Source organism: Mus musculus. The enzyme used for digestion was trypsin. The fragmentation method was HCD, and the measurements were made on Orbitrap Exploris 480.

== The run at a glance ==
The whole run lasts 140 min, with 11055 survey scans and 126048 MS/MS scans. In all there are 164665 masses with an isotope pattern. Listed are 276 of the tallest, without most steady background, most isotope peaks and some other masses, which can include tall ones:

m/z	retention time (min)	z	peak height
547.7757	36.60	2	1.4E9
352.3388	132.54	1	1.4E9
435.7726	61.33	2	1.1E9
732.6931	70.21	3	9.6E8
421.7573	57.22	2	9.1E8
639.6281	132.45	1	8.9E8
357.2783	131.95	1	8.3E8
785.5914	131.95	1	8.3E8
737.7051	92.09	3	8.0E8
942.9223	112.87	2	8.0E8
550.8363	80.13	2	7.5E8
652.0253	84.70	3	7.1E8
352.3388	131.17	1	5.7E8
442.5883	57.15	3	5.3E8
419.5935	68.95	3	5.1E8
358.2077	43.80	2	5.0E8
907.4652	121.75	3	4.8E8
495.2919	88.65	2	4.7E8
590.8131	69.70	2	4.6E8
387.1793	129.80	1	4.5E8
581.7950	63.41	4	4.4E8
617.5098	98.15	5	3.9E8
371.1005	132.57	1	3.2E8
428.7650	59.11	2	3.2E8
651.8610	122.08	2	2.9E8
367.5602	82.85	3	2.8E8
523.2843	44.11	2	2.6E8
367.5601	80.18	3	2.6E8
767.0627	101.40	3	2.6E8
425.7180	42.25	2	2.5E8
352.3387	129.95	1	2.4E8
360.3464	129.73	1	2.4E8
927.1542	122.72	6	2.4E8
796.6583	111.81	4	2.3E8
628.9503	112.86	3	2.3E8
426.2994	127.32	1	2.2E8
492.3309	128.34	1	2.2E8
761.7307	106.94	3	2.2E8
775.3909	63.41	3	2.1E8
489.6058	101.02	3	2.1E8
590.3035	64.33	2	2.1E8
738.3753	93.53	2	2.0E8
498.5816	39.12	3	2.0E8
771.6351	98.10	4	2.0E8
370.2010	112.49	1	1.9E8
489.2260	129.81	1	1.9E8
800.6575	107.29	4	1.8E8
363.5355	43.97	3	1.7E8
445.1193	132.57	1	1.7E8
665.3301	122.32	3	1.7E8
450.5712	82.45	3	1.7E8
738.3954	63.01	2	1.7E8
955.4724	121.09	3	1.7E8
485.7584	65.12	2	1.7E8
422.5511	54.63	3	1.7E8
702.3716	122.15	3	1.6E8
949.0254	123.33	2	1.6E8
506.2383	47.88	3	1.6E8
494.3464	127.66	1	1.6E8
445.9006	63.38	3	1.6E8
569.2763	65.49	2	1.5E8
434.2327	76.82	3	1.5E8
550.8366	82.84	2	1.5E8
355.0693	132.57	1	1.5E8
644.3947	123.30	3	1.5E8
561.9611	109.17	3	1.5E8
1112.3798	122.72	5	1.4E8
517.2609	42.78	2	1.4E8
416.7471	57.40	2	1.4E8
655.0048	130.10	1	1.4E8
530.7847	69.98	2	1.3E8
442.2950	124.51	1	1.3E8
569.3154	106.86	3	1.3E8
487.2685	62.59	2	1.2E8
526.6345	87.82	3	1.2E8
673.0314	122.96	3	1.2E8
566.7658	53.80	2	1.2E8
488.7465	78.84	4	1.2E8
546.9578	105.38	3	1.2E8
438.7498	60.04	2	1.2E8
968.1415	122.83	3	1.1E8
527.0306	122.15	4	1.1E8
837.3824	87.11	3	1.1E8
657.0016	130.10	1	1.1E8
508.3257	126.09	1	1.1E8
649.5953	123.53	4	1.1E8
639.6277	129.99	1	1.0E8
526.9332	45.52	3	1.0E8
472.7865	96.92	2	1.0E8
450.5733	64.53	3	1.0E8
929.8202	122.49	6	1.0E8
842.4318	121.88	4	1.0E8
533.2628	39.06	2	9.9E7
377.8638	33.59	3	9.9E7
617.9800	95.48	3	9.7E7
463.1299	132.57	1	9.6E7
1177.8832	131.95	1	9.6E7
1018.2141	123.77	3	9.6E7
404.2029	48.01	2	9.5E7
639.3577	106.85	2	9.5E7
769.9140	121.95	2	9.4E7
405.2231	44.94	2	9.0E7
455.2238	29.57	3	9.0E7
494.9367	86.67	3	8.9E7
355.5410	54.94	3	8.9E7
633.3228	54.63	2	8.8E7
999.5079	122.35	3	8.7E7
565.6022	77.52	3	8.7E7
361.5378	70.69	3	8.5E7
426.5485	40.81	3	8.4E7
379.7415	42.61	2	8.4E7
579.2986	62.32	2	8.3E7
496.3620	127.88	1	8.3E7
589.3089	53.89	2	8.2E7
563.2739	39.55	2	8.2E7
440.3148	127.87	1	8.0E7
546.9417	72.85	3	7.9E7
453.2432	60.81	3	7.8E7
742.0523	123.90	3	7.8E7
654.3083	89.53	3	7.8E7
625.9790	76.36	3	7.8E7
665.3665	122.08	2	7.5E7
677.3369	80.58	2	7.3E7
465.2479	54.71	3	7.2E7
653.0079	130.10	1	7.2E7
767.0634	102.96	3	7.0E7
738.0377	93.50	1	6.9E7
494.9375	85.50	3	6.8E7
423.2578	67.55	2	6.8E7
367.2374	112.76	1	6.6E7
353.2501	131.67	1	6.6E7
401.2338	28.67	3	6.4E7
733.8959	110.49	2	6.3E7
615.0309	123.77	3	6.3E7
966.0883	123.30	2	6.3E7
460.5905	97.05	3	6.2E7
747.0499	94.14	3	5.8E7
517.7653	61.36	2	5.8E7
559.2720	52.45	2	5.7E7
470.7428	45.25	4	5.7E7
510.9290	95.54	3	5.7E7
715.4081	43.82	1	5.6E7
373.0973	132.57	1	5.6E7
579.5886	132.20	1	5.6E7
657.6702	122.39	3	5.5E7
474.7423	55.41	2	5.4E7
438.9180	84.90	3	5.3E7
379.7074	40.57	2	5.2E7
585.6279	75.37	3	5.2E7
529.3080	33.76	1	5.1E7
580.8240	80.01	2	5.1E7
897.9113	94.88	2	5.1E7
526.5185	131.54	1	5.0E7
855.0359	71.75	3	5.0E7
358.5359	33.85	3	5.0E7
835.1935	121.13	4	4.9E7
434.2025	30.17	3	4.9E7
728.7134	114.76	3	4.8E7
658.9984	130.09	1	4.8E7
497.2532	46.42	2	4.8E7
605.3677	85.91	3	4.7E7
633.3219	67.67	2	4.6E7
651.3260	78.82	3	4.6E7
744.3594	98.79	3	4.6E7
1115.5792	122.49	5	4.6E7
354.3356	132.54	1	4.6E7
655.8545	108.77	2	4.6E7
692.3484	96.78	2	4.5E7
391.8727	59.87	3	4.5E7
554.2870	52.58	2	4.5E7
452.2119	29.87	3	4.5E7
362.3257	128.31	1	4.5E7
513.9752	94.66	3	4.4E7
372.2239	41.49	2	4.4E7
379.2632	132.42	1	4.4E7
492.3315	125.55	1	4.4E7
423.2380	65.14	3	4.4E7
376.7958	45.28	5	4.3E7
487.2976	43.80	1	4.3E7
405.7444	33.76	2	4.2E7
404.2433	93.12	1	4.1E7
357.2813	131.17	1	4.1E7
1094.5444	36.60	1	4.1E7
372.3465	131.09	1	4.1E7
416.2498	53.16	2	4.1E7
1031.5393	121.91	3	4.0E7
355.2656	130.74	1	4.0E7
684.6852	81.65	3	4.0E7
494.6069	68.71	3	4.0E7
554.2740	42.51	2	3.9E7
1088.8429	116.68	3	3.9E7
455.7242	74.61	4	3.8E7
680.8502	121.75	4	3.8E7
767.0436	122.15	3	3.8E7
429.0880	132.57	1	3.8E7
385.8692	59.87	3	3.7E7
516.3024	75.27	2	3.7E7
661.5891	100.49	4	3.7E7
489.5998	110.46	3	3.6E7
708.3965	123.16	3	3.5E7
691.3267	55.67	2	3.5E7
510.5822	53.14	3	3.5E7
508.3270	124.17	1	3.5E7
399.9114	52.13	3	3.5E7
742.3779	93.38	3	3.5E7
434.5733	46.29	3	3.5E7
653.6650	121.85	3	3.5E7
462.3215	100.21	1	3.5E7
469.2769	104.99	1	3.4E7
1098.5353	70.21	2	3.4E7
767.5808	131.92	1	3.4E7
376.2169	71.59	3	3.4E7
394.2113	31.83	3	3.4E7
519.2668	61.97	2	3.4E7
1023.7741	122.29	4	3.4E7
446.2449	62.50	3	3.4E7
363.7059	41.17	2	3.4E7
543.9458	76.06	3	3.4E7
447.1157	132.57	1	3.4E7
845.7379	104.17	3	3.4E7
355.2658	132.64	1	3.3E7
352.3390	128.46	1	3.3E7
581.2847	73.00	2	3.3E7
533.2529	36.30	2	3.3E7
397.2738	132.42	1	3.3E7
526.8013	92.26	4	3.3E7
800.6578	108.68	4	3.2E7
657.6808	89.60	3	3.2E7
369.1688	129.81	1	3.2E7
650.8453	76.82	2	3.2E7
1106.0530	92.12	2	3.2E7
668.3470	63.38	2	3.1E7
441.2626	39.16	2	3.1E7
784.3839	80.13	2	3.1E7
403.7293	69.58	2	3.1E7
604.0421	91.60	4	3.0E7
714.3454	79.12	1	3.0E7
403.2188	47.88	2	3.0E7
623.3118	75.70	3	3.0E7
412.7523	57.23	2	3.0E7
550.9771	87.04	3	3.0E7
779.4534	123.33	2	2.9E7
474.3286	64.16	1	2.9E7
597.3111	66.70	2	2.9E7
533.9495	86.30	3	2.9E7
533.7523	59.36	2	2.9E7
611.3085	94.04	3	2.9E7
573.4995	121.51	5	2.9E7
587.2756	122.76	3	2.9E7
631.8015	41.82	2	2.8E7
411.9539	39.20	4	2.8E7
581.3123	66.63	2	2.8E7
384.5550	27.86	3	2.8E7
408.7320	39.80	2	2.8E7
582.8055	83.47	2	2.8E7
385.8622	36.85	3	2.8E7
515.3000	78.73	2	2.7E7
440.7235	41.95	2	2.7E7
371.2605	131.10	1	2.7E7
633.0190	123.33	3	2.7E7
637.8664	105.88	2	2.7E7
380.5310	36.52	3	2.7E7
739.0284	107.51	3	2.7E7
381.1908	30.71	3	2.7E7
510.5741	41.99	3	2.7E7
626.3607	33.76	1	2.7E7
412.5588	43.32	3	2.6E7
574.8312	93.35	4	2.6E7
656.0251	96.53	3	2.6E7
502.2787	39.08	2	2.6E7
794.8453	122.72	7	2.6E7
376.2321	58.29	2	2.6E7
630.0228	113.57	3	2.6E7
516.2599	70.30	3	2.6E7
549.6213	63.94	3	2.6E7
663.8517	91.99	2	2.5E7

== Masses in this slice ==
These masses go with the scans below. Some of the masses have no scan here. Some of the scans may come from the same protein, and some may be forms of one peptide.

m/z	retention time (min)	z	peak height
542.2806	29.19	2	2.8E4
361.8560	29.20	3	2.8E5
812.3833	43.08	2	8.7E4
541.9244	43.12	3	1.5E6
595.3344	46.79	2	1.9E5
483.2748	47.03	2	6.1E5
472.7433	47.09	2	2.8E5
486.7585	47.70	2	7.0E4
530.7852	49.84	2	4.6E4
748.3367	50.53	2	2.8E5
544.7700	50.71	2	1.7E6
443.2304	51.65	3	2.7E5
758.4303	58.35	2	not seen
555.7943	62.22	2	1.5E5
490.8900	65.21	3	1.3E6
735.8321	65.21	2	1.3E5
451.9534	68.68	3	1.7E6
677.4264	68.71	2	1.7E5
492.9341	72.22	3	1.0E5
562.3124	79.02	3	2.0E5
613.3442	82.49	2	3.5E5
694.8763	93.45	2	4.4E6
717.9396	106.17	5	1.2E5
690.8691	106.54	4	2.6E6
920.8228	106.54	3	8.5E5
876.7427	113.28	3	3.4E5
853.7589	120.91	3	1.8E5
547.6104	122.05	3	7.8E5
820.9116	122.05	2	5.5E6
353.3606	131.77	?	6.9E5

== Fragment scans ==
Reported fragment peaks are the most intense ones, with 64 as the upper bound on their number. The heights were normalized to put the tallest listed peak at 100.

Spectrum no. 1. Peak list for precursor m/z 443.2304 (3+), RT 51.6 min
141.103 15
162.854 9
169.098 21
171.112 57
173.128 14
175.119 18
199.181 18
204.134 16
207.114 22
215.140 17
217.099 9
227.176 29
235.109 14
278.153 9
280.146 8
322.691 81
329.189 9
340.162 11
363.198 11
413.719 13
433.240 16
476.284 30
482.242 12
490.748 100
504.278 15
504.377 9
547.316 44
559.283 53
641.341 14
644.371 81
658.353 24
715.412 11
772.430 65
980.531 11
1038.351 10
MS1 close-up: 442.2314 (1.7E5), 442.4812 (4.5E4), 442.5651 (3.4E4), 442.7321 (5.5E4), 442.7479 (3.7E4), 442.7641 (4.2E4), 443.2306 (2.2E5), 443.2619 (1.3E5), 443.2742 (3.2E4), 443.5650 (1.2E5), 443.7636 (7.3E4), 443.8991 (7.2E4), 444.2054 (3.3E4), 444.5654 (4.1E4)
Rank 1: FSLPGGQHATQGK
P(correct): 99%
Lower-ranked matches: -
Protein: Lipase maturation factor 1 (Lmf1, Q3U3R4)
Fragment matches:
141.103 15 none
162.854 9 none
169.098 21 none
171.112 57 none
173.128 14 none
175.119 18 none
199.181 18 none
204.134 16 y2
207.114 22 a2
215.140 17 none
217.099 9 b2-H2O
227.176 29 none
235.109 14 b2
278.153 9 none
280.146 8 none
322.691 81 none
329.189 9 none
340.162 11 int PGGQ
363.198 11 none
413.719 13 y8++
433.240 16 y4
476.284 30 none
482.242 12 y10-NH3++
490.748 100 y10++
504.278 15 y5
504.377 9 none
547.316 44 none
559.283 53 b6
641.341 14 y6
644.371 81 none
658.353 24 none
715.412 11 none
772.430 65 none
980.531 11 none
1038.351 10 none
Further peaks fit a co-eluting peptide: LGAPALTSR (2+, m/z 443.26): b2 171.112, y1 175.119, y3 363.198, y4 476.284, y6 644.371, y7 715.412, y8 772.430

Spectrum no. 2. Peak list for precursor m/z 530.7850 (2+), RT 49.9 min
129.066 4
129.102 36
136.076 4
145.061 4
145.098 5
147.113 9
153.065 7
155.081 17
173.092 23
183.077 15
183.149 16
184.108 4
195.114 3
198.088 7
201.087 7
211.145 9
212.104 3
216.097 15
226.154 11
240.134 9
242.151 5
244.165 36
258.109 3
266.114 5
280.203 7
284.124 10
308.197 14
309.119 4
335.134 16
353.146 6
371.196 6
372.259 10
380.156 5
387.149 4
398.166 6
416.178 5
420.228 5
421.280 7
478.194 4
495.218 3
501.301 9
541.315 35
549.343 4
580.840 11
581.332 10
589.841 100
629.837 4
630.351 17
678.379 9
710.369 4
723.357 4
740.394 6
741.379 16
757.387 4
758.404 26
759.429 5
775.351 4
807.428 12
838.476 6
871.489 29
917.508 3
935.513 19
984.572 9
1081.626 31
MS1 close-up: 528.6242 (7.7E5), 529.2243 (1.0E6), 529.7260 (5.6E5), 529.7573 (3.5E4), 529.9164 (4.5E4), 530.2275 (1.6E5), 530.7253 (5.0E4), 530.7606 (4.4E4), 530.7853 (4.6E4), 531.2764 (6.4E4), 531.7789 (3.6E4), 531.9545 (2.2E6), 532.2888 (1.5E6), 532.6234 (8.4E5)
Rank 1: KTSNEEKPK
P(correct): 90%
Lower-ranked matches: -
Protein: AT-rich interactive domain-containing protein 5B (Arid5b, Q8BM75)
Fragment matches:
129.066 4 none
129.102 36 y1-H2O
136.076 4 none
145.061 4 none
145.098 5 none
147.113 9 y1
153.065 7 none
155.081 17 none
173.092 23 none
183.077 15 none
183.149 16 none
184.108 4 none
195.114 3 none
198.088 7 none
201.087 7 none
211.145 9 none
212.104 3 none
216.097 15 none
226.154 11 y2-H2O
240.134 9 none
242.151 5 y4-H2O++
244.165 36 y2
258.109 3 none
266.114 5 none
280.203 7 none
284.124 10 none
308.197 14 none
309.119 4 none
335.134 16 none
353.146 6 none
371.196 6 none
372.259 10 y3
380.156 5 none
387.149 4 none
398.166 6 none
416.178 5 none
420.228 5 none
421.280 7 none
478.194 4 none
495.218 3 none
501.301 9 y4
541.315 35 none
549.343 4 none
580.840 11 none
581.332 10 none
589.841 100 none
629.837 4 none
630.351 17 none
678.379 9 none
710.369 4 none
723.357 4 none
740.394 6 none
741.379 16 none
757.387 4 none
758.404 26 none
759.429 5 none
775.351 4 none
807.428 12 none
838.476 6 none
871.489 29 none
917.508 3 none
935.513 19 none
984.572 9 none
1081.626 31 none

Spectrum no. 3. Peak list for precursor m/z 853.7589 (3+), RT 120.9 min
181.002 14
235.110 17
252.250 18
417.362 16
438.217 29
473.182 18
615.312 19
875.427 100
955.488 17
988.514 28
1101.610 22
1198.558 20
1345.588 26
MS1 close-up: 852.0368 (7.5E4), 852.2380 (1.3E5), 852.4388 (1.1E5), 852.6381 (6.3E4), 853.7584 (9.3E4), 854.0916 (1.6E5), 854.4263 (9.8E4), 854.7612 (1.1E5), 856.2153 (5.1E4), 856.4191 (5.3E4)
Rank 1: AYITFHSYSQM(ox)LLIPYGYTFK
P(correct): 90%
Lower-ranked matches: -
Protein: Mast cell carboxypeptidase A (Cpa3, P15089)
Fragment matches:
181.002 14 none
235.110 17 b2
252.250 18 none
417.362 16 none
438.217 29 y7++
473.182 18 none
615.312 19 y5
875.427 100 y7
955.488 17 none
988.514 28 y8
1101.610 22 y9
1198.558 20 b10
1345.588 26 b11

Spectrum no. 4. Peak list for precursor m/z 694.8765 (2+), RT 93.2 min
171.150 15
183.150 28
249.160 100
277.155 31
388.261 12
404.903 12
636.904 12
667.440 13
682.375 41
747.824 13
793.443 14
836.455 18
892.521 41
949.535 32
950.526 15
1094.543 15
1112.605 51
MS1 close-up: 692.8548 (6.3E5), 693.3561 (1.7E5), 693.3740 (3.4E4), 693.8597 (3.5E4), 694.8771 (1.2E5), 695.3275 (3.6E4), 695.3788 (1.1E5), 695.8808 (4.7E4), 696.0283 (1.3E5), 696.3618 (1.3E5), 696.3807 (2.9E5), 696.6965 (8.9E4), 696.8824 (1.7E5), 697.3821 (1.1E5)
Rank 1: YIYGPIASTIYK
P(correct): 90%
Lower-ranked matches: -
Protein: Mast cell carboxypeptidase A (Cpa3, P15089)
Fragment matches:
171.150 15 none
183.150 28 none
249.160 100 a2
277.155 31 b2
388.261 12 none
404.903 12 none
636.904 12 none
667.440 13 none
682.375 41 y6
747.824 13 none
793.443 14 none
836.455 18 none
892.521 41 y8
949.535 32 y9
950.526 15 none
1094.543 15 none
1112.605 51 y10

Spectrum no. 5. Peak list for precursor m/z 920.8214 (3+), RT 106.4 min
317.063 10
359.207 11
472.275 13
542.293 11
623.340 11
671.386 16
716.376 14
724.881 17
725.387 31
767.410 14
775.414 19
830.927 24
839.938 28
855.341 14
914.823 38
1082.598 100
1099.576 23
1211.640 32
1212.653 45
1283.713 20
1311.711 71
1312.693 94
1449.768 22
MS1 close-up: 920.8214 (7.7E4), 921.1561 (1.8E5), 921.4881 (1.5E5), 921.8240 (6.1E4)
Rank 1: LDLERETIELVHTEPTNVAQLPSR
P(correct): 90%
Lower-ranked matches: -
Protein: Twinfilin-2 (Twf2, Q9Z0P5)
Fragment matches:
317.063 10 none
359.207 11 y3
472.275 13 none
542.293 11 none
623.340 11 none
671.386 16 y6
716.376 14 b12-NH3++
724.881 17 b12++
725.387 31 y13++
767.410 14 none
775.414 19 b13++
830.927 24 b14-H2O++
839.938 28 b14++
855.341 14 none
914.823 38 parent-H2O+++
1082.598 100 y10
1099.576 23 b9
1211.640 32 y11
1212.653 45 b10
1283.713 20 none
1311.711 71 b11
1312.693 94 y12
1449.768 22 y13

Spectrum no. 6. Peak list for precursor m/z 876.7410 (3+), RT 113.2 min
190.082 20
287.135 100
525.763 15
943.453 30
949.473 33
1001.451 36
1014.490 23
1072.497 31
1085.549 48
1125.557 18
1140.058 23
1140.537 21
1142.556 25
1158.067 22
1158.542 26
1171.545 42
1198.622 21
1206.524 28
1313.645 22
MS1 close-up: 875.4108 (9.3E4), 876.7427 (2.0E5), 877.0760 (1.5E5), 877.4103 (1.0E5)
Rank 1: ADLMDRLQAALDNEAGGRPAM(ox)EPGN
P(correct): 90%
Lower-ranked matches: -
Protein: Heterogeneous nuclear ribonucleoprotein U (Hnrnpu, Q8VEK3)
Fragment matches:
190.082 20 y2
287.135 100 y3
525.763 15 none
943.453 30 b8
949.473 33 b18++
1001.451 36 y10
1014.490 23 b9
1072.497 31 y11
1085.549 48 b10
1125.557 18 none
1140.058 23 none
1140.537 21 none
1142.556 25 none
1158.067 22 none
1158.542 26 none
1171.545 42 b22++
1198.622 21 b11
1206.524 28 none
1313.645 22 b12

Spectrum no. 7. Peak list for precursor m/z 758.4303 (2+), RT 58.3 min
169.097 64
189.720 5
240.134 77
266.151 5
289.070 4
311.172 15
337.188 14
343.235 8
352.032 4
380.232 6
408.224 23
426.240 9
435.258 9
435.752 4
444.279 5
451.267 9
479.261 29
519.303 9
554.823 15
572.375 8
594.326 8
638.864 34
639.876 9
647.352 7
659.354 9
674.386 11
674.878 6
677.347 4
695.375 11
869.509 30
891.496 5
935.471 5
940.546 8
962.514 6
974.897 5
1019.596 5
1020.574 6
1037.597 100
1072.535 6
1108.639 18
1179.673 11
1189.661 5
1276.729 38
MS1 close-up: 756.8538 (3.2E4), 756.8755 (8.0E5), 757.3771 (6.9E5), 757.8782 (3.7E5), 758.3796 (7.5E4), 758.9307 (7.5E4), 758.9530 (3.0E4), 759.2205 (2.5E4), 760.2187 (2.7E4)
Rank 1: PAAPAAPAPAEKTPVK
P(correct): 99%
Lower-ranked matches: -
Protein: Histone H1.4 (H1-4, P43274)
Fragment matches:
169.097 64 b2
189.720 5 none
240.134 77 b3
266.151 5 int PAP
289.070 4 none
311.172 15 int AAPA
337.188 14 b4
343.235 8 y3
352.032 4 none
380.232 6 a5
408.224 23 b5
426.240 9 none
435.258 9 y8++
435.752 4 none
444.279 5 y4
451.267 9 a6
479.261 29 b6
519.303 9 y10++
554.823 15 y11++
572.375 8 y5
594.326 8 int PAPAEK
638.864 34 y13++
639.876 9 none
647.352 7 b8
659.354 9 none
674.386 11 y14++
674.878 6 none
677.347 4 none
695.375 11 none
869.509 30 y8
891.496 5 none
935.471 5 none
940.546 8 y9
962.514 6 none
974.897 5 none
1019.596 5 y10-H2O
1020.574 6 y10-NH3
1037.597 100 y10
1072.535 6 none
1108.639 18 y11
1179.673 11 y12
1189.661 5 none
1276.729 38 y13

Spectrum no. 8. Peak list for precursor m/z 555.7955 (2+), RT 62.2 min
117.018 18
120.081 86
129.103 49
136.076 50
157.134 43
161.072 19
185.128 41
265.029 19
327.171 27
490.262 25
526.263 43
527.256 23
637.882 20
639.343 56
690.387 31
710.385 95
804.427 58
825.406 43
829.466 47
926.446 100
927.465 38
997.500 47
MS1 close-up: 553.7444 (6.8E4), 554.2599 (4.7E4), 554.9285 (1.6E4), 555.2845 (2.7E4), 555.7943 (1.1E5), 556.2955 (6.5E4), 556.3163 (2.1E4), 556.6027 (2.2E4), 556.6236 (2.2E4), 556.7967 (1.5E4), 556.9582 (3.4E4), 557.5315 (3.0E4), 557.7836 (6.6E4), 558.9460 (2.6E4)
Rank 1: IATDALSTRY
P(correct): 99%
Lower-ranked matches: -
Protein: Mast cell carboxypeptidase A (Cpa3, P15089)
Fragment matches:
117.018 18 none
120.081 86 none
129.103 49 none
136.076 50 Imm-Y
157.134 43 a2
161.072 19 none
185.128 41 b2
265.029 19 none
327.171 27 none
490.262 25 none
526.263 43 y4
527.256 23 none
637.882 20 none
639.343 56 y5
690.387 31 none
710.385 95 y6
804.427 58 none
825.406 43 y7
829.466 47 none
926.446 100 y8
927.465 38 none
997.500 47 y9

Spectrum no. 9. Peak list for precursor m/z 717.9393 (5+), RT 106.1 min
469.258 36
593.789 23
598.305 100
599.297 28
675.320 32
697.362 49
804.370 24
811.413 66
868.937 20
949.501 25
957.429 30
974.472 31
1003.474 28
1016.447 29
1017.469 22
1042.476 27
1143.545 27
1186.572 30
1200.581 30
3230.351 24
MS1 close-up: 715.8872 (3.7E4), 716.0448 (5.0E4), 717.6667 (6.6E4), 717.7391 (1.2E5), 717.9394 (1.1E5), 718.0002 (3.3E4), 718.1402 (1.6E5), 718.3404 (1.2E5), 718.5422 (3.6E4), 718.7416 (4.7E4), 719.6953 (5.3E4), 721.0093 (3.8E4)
Rank 1: no confident match

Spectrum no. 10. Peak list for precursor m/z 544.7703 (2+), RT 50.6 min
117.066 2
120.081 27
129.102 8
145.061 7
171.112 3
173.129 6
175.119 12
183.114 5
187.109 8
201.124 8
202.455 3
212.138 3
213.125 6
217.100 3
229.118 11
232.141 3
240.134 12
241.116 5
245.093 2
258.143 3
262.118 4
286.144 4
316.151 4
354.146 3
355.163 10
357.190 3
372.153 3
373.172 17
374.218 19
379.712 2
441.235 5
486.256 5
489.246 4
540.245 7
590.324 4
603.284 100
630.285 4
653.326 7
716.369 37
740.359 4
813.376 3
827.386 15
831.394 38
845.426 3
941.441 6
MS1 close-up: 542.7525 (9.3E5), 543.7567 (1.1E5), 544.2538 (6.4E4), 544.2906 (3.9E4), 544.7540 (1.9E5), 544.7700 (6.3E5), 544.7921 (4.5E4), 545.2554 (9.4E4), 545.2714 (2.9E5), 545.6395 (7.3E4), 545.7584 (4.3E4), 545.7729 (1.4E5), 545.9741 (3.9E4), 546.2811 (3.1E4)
Rank 1: GSLDLGGDAAGR
P(correct): 99%
Lower-ranked matches: -
Protein: Heterogeneous nuclear ribonucleoprotein U (Hnrnpu, Q8VEK3)
Fragment matches:
117.066 2 a2
120.081 27 none
129.102 8 none
145.061 7 b2
171.112 3 int LG
173.129 6 int SL-CO
175.119 12 y1
183.114 5 int SL-H2O
187.109 8 none
201.124 8 int SL
202.455 3 none
212.138 3 none
213.125 6 none
217.100 3 none
229.118 11 int LD
232.141 3 y2
240.134 12 b3-H2O
241.116 5 none
245.093 2 none
258.143 3 b3
262.118 4 none
286.144 4 none
316.151 4 int SLD
354.146 3 none
355.163 10 b4-H2O
357.190 3 y4-NH3
372.153 3 none
373.172 17 b4
374.218 19 y4
379.712 2 none
441.235 5 none
486.256 5 b5
489.246 4 y5
540.245 7 none
590.324 4 none
603.284 100 y7
630.285 4 none
653.326 7 none
716.369 37 y8
740.359 4 none
813.376 3 y9-H2O
827.386 15 none
831.394 38 y9
845.426 3 none
941.441 6 none

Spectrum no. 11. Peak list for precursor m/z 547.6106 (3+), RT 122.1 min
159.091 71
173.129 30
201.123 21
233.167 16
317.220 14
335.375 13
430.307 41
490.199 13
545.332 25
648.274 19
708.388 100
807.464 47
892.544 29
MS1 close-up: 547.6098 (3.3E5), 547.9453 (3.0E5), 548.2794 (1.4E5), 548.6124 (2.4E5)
Rank 1: TSGSSLDWVYDLGIK
P(correct): 90%
Lower-ranked matches: -
Protein: Mast cell carboxypeptidase A (Cpa3, P15089)
Fragment matches:
159.091 71 Imm-W
173.129 30 int SL-CO
201.123 21 int SL
233.167 16 none
317.220 14 y3
335.375 13 none
430.307 41 y4
490.199 13 none
545.332 25 y5
648.274 19 b7
708.388 100 y6
807.464 47 y7
892.544 29 none

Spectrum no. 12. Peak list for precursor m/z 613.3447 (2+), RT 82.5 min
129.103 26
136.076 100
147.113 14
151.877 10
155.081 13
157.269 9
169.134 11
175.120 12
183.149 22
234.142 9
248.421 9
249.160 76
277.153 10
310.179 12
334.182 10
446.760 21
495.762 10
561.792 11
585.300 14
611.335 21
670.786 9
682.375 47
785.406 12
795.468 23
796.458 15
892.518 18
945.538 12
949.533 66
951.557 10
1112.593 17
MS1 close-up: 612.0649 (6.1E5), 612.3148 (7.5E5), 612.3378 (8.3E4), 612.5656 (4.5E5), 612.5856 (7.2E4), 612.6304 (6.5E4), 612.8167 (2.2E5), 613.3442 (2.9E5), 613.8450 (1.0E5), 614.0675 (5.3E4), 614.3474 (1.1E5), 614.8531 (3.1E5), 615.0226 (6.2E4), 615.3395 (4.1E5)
Compared with scan 4, the neutral mass is about 163.06 Da lighter. Shared peaks include that scan's y6, y8, y9 and y10.
Rank 1: IYGPIASTIYK
P(correct): 99%
Lower-ranked matches: -
Protein: Mast cell carboxypeptidase A (Cpa3, P15089)
Fragment matches:
129.103 26 y1-H2O
136.076 100 Imm-Y
147.113 14 y1
151.877 10 none
155.081 13 int GP
157.269 9 none
169.134 11 none
175.120 12 none
183.149 22 none
234.142 9 none
248.421 9 none
249.160 76 a2
277.153 10 b2
310.179 12 y2
334.182 10 b3
446.760 21 y8++
495.762 10 none
561.792 11 none
585.300 14 none
611.335 21 y5
670.786 9 none
682.375 47 y6
785.406 12 b8-H2O
795.468 23 y7
796.458 15 none
892.518 18 y8
945.538 12 none
949.533 66 y9
951.557 10 none
1112.593 17 y10

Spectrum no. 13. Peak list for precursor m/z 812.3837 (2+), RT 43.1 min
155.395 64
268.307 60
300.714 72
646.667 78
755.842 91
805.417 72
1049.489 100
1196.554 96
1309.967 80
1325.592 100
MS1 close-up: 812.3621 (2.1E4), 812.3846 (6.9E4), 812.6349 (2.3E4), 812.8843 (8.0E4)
Rank 1: LGQEFDETTADNRK
P(correct): 90%
Lower-ranked matches: -
Protein: Myelin P2 protein (Pmp2, P24526)
Fragment matches:
155.395 64 none
268.307 60 none
300.714 72 none
646.667 78 none
755.842 91 y13++
805.417 72 y7
1049.489 100 y9
1196.554 96 y10
1309.967 80 none
1325.592 100 y11

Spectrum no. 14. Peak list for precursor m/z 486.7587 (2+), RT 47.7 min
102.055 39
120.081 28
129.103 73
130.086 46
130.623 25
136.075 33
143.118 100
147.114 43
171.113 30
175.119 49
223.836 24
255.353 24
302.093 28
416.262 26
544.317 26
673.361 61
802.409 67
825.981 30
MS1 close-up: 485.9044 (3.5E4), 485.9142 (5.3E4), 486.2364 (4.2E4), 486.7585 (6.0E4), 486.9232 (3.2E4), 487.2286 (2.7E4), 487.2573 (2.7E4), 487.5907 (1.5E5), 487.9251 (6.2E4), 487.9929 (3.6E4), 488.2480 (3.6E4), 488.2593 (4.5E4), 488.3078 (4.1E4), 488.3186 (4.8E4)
Rank 1: GLEEQLQR
P(correct): 99%
Lower-ranked matches: -
Protein: Rootletin (Crocc, Q8CJ40)
Fragment matches:
102.055 39 Imm-E
120.081 28 none
129.103 73 none
130.086 46 none
130.623 25 none
136.075 33 none
143.118 100 a2
147.114 43 none
171.113 30 b2
175.119 49 y1
223.836 24 none
255.353 24 none
302.093 28 none
416.262 26 y3
544.317 26 y4
673.361 61 y5
802.409 67 y6
825.981 30 none

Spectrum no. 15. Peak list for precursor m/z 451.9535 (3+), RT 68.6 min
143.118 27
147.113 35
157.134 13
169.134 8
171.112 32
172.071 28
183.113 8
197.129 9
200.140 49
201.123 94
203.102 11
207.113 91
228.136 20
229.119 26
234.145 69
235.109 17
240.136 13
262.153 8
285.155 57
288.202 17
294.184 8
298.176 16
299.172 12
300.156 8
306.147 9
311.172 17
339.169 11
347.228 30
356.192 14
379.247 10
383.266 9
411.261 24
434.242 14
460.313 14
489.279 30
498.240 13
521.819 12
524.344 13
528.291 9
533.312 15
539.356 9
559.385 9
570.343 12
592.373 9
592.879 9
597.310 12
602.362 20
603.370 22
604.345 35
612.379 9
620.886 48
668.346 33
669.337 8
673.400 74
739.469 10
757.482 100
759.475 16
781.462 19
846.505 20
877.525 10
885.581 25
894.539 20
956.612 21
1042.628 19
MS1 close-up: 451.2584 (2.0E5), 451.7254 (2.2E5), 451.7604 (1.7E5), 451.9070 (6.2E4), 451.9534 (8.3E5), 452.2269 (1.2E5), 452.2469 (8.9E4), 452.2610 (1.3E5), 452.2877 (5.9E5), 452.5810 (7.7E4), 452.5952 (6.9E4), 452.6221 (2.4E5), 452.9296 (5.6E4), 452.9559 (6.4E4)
Rank 1: LGNLAKPTVIISK
P(correct): 99%
Lower-ranked matches: -
Protein: Myelin P2 protein (Pmp2, P24526)
Fragment matches:
143.118 27 a2
147.113 35 y1
157.134 13 none
169.134 8 none
171.112 32 b2
172.071 28 none
183.113 8 none
197.129 9 none
200.140 49 none
201.123 94 none
203.102 11 none
207.113 91 none
228.136 20 none
229.119 26 none
234.145 69 y2
235.109 17 none
240.136 13 none
262.153 8 none
285.155 57 b3
288.202 17 none
294.184 8 none
298.176 16 int PTV
299.172 12 int NLA
300.156 8 none
306.147 9 none
311.172 17 none
339.169 11 none
347.228 30 y3
356.192 14 int GNLA
379.247 10 y7++
383.266 9 none
411.261 24 int PTVI
434.242 14 none
460.313 14 y4
489.279 30 none
498.240 13 none
521.819 12 none
524.344 13 int PTVII
528.291 9 none
533.312 15 none
539.356 9 none
559.385 9 y5
570.343 12 none
592.373 9 y11++
592.879 9 y11++ 13C
597.310 12 none
602.362 20 none
603.370 22 none
604.345 35 none
612.379 9 none
620.886 48 y12++
668.346 33 none
669.337 8 none
673.400 74 none
739.469 10 y7-H2O
757.482 100 y7
759.475 16 none
781.462 19 none
846.505 20 none
877.525 10 none
885.581 25 y8
894.539 20 b9
956.612 21 y9
1042.628 19 none

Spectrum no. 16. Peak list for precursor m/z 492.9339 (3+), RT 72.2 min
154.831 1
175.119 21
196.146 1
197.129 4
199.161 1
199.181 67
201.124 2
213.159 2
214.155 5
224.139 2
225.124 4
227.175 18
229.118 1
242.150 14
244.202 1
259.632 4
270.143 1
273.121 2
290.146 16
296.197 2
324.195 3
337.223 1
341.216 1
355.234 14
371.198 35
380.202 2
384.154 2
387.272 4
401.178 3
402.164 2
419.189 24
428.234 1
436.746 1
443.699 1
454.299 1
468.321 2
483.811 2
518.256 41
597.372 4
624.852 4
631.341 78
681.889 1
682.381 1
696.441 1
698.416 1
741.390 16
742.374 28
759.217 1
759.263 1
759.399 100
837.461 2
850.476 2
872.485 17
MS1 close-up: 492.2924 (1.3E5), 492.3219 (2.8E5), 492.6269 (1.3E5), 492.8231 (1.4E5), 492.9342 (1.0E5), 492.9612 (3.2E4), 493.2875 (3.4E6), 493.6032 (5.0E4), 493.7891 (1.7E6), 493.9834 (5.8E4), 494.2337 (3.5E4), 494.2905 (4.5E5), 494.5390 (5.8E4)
Rank 1: LVFNEGVLIDAMR
P(correct): 35%
Lower-ranked matches: -
Protein: Midasin (Mdn1, A2ANY6), if the peptide is right
Fragment matches:
154.831 1 none
175.119 21 y1
196.146 1 none
197.129 4 none
199.161 1 none
199.181 67 none
201.124 2 none
213.159 2 b2
214.155 5 none
224.139 2 none
225.124 4 none
227.175 18 none
229.118 1 none
242.150 14 none
244.202 1 none
259.632 4 none
270.143 1 none
273.121 2 none
290.146 16 none
296.197 2 none
324.195 3 none
337.223 1 none
341.216 1 none
355.234 14 none
371.198 35 none
380.202 2 none
384.154 2 none
387.272 4 none
401.178 3 none
402.164 2 none
419.189 24 none
428.234 1 none
436.746 1 none
443.699 1 none
454.299 1 none
468.321 2 none
483.811 2 none
518.256 41 none
597.372 4 none
624.852 4 none
631.341 78 none
681.889 1 none
682.381 1 none
696.441 1 none
698.416 1 none
741.390 16 b7-H2O
742.374 28 b7-NH3
759.217 1 none
759.263 1 none
759.399 100 b7
837.461 2 none
850.476 2 none
872.485 17 b8
Further peaks fit a co-eluting peptide: LLQLVEDR (2+, m/z 493.29): b2 227.175, y2 290.146, b3 355.234, y3 419.189, b4 468.321, y4 518.256, y5 631.341

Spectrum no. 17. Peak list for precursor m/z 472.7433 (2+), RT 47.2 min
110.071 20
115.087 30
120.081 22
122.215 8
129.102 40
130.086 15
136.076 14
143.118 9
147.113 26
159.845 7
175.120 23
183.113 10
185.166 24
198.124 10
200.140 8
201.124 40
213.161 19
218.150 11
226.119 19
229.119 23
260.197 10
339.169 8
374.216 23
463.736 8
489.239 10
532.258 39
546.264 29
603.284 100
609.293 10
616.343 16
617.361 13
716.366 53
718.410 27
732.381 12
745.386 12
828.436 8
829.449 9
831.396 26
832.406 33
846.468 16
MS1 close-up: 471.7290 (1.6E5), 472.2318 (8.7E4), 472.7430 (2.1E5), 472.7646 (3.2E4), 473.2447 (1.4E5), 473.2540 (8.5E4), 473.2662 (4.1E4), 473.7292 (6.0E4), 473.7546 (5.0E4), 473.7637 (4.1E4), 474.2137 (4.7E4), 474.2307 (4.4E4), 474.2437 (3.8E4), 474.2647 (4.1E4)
Compared with scan 10, the neutral mass is about 144.05 Da lighter. The peaks in common include scan 10's y1, y4, y5, y7, y8 and y9. Moved by the same mass: scan 10's b4 to 229.119 (b2 here).
Rank 1: LDLGGDAAGR
P(correct): 99%
Lower-ranked matches: -
Protein: Heterogeneous nuclear ribonucleoprotein U (Hnrnpu, Q8VEK3)
Fragment matches:
110.071 20 none
115.087 30 none
120.081 22 none
122.215 8 none
129.102 40 none
130.086 15 none
136.076 14 none
143.118 9 none
147.113 26 none
159.845 7 none
175.120 23 y1
183.113 10 none
185.166 24 none
198.124 10 none
200.140 8 none
201.124 40 a2
213.161 19 none
218.150 11 none
226.119 19 none
229.119 23 b2
260.197 10 none
339.169 8 none
374.216 23 y4
463.736 8 parent-H2O++
489.239 10 y5
532.258 39 none
546.264 29 y6
603.284 100 y7
609.293 10 none
616.343 16 none
617.361 13 none
716.366 53 y8
718.410 27 none
732.381 12 none
745.386 12 none
828.436 8 none
829.449 9 none
831.396 26 y9
832.406 33 none
846.468 16 none

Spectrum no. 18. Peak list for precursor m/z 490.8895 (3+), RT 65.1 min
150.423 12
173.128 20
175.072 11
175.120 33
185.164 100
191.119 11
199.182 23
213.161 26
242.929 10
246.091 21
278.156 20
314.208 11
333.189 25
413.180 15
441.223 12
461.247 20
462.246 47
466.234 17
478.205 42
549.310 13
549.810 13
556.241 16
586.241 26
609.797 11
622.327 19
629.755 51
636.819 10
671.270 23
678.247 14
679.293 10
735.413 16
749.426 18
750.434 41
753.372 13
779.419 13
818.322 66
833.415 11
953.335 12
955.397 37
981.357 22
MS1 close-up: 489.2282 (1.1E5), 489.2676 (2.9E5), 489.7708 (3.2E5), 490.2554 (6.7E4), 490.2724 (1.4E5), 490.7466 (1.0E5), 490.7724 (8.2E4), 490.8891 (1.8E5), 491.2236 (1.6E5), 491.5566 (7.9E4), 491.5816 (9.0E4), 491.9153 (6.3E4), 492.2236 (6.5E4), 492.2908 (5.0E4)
Rank 1: LVSSEHFDDYMK
P(correct): 99%
Lower-ranked matches: -
Protein: Myelin P2 protein (Pmp2, P24526)
Fragment matches:
150.423 12 none
173.128 20 none
175.072 11 none
175.120 33 none
185.164 100 a2
191.119 11 none
199.182 23 none
213.161 26 b2
242.929 10 none
246.091 21 none
278.156 20 y2
314.208 11 none
333.189 25 none
413.180 15 none
441.223 12 y3
461.247 20 none
462.246 47 none
466.234 17 none
478.205 42 y7++
549.310 13 none
549.810 13 none
556.241 16 y4
586.241 26 y9++
609.797 11 none
622.327 19 none
629.755 51 y10++
636.819 10 none
671.270 23 y5
678.247 14 none
679.293 10 y11++
735.413 16 none
749.426 18 none
750.434 41 none
753.372 13 none
779.419 13 none
818.322 66 none
833.415 11 none
953.335 12 none
955.397 37 y7
981.357 22 none

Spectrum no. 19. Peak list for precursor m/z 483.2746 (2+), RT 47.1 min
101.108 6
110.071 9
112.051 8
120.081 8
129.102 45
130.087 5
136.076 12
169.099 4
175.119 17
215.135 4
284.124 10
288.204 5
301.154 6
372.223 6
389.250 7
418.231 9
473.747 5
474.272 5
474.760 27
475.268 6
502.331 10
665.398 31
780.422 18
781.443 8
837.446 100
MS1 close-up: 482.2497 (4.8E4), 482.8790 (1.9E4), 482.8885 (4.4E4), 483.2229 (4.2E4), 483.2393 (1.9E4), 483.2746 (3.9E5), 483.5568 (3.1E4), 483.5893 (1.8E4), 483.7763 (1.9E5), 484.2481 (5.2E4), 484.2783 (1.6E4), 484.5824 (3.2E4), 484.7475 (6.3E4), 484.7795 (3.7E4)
Rank 1: KGDYITIR
P(correct): 99%
Lower-ranked matches: -
Protein: Myelin P2 protein (Pmp2, P24526)
Fragment matches:
101.108 6 a1
110.071 9 none
112.051 8 none
120.081 8 none
129.102 45 none
130.087 5 none
136.076 12 Imm-Y
169.099 4 b2-NH3
175.119 17 y1
215.135 4 none
284.124 10 b3-NH3
288.204 5 y2
301.154 6 b3
372.223 6 y3-NH3
389.250 7 y3
418.231 9 none
473.747 5 none
474.272 5 parent-H2O++
474.760 27 parent-NH3++
475.268 6 none
502.331 10 y4
665.398 31 y5
780.422 18 y6
781.443 8 none
837.446 100 y7

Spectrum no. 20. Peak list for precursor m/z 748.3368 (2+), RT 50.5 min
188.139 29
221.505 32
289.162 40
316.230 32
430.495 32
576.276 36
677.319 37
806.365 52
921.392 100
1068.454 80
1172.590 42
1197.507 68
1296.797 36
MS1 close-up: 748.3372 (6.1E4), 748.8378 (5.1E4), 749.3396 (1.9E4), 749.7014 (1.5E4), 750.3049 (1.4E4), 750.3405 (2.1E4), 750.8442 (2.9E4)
Relative to scan 13, this peptide measures about 128.09 Da lighter. Moved by the same mass: scan 13's y7 to 677.319 (y6 here), y9 to 921.392 (y8 here), y10 to 1068.454 (y9 here), y11 to 1197.507 (y10 here).
Rank 1: LGQEFDETTADNR
P(correct): 99%
Lower-ranked matches: -
Protein: Myelin P2 protein (Pmp2, P24526)
Fragment matches:
188.139 29 none
221.505 32 none
289.162 40 y2
316.230 32 none
430.495 32 none
576.276 36 y5
677.319 37 y6
806.365 52 y7
921.392 100 y8
1068.454 80 y9
1172.590 42 none
1197.507 68 y10
1296.797 36 none

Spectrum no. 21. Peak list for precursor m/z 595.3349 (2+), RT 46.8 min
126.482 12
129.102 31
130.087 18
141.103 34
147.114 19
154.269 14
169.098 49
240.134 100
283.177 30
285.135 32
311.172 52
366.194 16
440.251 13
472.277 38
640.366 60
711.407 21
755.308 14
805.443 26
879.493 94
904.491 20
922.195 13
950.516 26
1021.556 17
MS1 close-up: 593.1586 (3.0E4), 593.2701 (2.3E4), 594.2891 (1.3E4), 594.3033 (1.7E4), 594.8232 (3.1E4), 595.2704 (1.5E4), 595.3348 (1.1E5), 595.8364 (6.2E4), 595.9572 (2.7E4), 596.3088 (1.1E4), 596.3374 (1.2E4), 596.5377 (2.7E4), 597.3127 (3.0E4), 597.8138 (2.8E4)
Rank 1: APAAPAAPAPVEK
P(correct): 99%
Lower-ranked matches: -
Protein: Histone H1.3 (H1-3, P43277)
Fragment matches:
126.482 12 none
129.102 31 y1-H2O
130.087 18 y1-NH3
141.103 34 a2
147.114 19 y1
154.269 14 none
169.098 49 b2
240.134 100 b3
283.177 30 a4
285.135 32 none
311.172 52 b4
366.194 16 none
440.251 13 y9++
472.277 38 y4
640.366 60 y6
711.407 21 y7
755.308 14 none
805.443 26 none
879.493 94 y9
904.491 20 none
922.195 13 none
950.516 26 y10
1021.556 17 y11

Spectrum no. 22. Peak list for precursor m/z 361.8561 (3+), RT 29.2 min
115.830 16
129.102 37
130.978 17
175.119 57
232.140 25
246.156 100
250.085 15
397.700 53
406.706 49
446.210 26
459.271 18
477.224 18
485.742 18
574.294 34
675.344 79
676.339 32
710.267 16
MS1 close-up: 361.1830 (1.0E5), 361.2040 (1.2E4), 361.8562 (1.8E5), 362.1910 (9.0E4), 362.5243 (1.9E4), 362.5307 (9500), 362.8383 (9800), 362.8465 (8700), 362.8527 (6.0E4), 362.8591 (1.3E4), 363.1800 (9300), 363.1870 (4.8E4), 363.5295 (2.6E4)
Rank 1: LGTHTDNIGR
P(correct): 99%
Lower-ranked matches: -
Protein: E3 ubiquitin-protein ligase TRIM65 (Trim65, Q8BFW4)
Fragment matches:
115.830 16 none
129.102 37 none
130.978 17 none
175.119 57 y1
232.140 25 y2
246.156 100 none
250.085 15 none
397.700 53 y7-H2O++
406.706 49 y7++
446.210 26 none
459.271 18 y4
477.224 18 y9-NH3++
485.742 18 y9++
574.294 34 y5
675.344 79 y6
676.339 32 none
710.267 16 none

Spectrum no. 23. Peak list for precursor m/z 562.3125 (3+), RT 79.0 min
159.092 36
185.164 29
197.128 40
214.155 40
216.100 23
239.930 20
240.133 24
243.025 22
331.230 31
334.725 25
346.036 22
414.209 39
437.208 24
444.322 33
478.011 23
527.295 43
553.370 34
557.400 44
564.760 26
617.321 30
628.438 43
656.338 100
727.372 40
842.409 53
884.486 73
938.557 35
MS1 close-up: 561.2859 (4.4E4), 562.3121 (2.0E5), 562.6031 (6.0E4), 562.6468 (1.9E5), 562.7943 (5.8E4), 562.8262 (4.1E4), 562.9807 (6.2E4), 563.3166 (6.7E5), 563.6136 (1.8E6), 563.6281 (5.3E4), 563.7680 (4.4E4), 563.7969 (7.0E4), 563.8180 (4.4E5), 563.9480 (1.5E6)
Rank 1: REQLEADSQALLLAK
P(correct): 99%
Lower-ranked matches: -
Protein: Rootletin (Crocc, Q8CJ40)
Fragment matches:
159.092 36 none
185.164 29 none
197.128 40 none
214.155 40 none
216.100 23 none
239.930 20 none
240.133 24 none
243.025 22 none
331.230 31 y3
334.725 25 none
346.036 22 none
414.209 39 b3
437.208 24 none
444.322 33 y4
478.011 23 none
527.295 43 b4
553.370 34 none
557.400 44 y5
564.760 26 b10++
617.321 30 none
628.438 43 y6
656.338 100 b5
727.372 40 b6
842.409 53 b7
884.486 73 none
938.557 35 none

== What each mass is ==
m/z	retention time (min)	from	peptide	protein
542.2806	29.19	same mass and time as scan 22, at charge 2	LGTHTDNIGR	Trim65
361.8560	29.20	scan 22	LGTHTDNIGR	Trim65
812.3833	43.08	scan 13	LGQEFDETTADNRK	Pmp2
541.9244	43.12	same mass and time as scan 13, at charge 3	LGQEFDETTADNRK	Pmp2
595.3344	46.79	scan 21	APAAPAAPAPVEK	H1-3
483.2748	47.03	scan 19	KGDYITIR	Pmp2
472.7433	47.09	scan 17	LDLGGDAAGR	Hnrnpu
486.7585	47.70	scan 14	GLEEQLQR	Crocc
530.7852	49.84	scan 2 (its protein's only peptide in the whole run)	KTSNEEKPK	Arid5b (rests on one peptide)
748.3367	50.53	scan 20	LGQEFDETTADNR	Pmp2
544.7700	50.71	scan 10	GSLDLGGDAAGR	Hnrnpu
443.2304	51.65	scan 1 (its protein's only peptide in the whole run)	FSLPGGQHATQGK	Lmf1 (rests on one peptide)
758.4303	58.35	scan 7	PAAPAAPAPAEKTPVK	H1-4
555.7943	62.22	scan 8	IATDALSTRY	Cpa3
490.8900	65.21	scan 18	LVSSEHFDDYMK	Pmp2
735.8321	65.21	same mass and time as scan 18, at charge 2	LVSSEHFDDYMK	Pmp2
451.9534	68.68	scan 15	LGNLAKPTVIISK	Pmp2
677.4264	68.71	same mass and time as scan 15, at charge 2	LGNLAKPTVIISK	Pmp2
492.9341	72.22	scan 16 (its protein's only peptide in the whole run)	LVFNEGVLIDAMR (only a guess)	Mdn1, if the peptide is right (rests on one peptide)
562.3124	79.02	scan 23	REQLEADSQALLLAK	Crocc
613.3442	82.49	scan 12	IYGPIASTIYK	Cpa3
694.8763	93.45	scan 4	YIYGPIASTIYK	Cpa3
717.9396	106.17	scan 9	unassigned	-
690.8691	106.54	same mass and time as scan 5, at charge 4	LDLERETIELVHTEPTNVAQLPSR	Twf2
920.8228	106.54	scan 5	LDLERETIELVHTEPTNVAQLPSR	Twf2
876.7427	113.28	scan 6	ADLMDRLQAALDNEAGGRPAM(ox)EPGN	Hnrnpu
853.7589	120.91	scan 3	AYITFHSYSQM(ox)LLIPYGYTFK	Cpa3
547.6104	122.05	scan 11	TSGSSLDWVYDLGIK	Cpa3
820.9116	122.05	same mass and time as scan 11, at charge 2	TSGSSLDWVYDLGIK	Cpa3
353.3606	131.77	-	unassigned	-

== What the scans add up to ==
- Scans 3, 4, 8, 11 and 12: 5 peptides of Mast cell carboxypeptidase A (Cpa3, P15089). These scans cover residues 299-319, 333-342 and 346-372 of its 417 residues.
- Scans 6, 10 and 17: 3 peptides of Heterogeneous nuclear ribonucleoprotein U (Hnrnpu, Q8VEK3). These scans cover residues 32-68 of its 800 residues.
- Scans 13, 15, 18, 19 and 20: 5 peptides of Myelin P2 protein (Pmp2, P24526). These scans cover residues 11-22, 33-53 and 67-80 of its 132 residues.
- Scans 14 and 23: 2 peptides of Rootletin (Crocc, Q8CJ40). These scans cover residues 566-573 and 928-942 of its 2009 residues.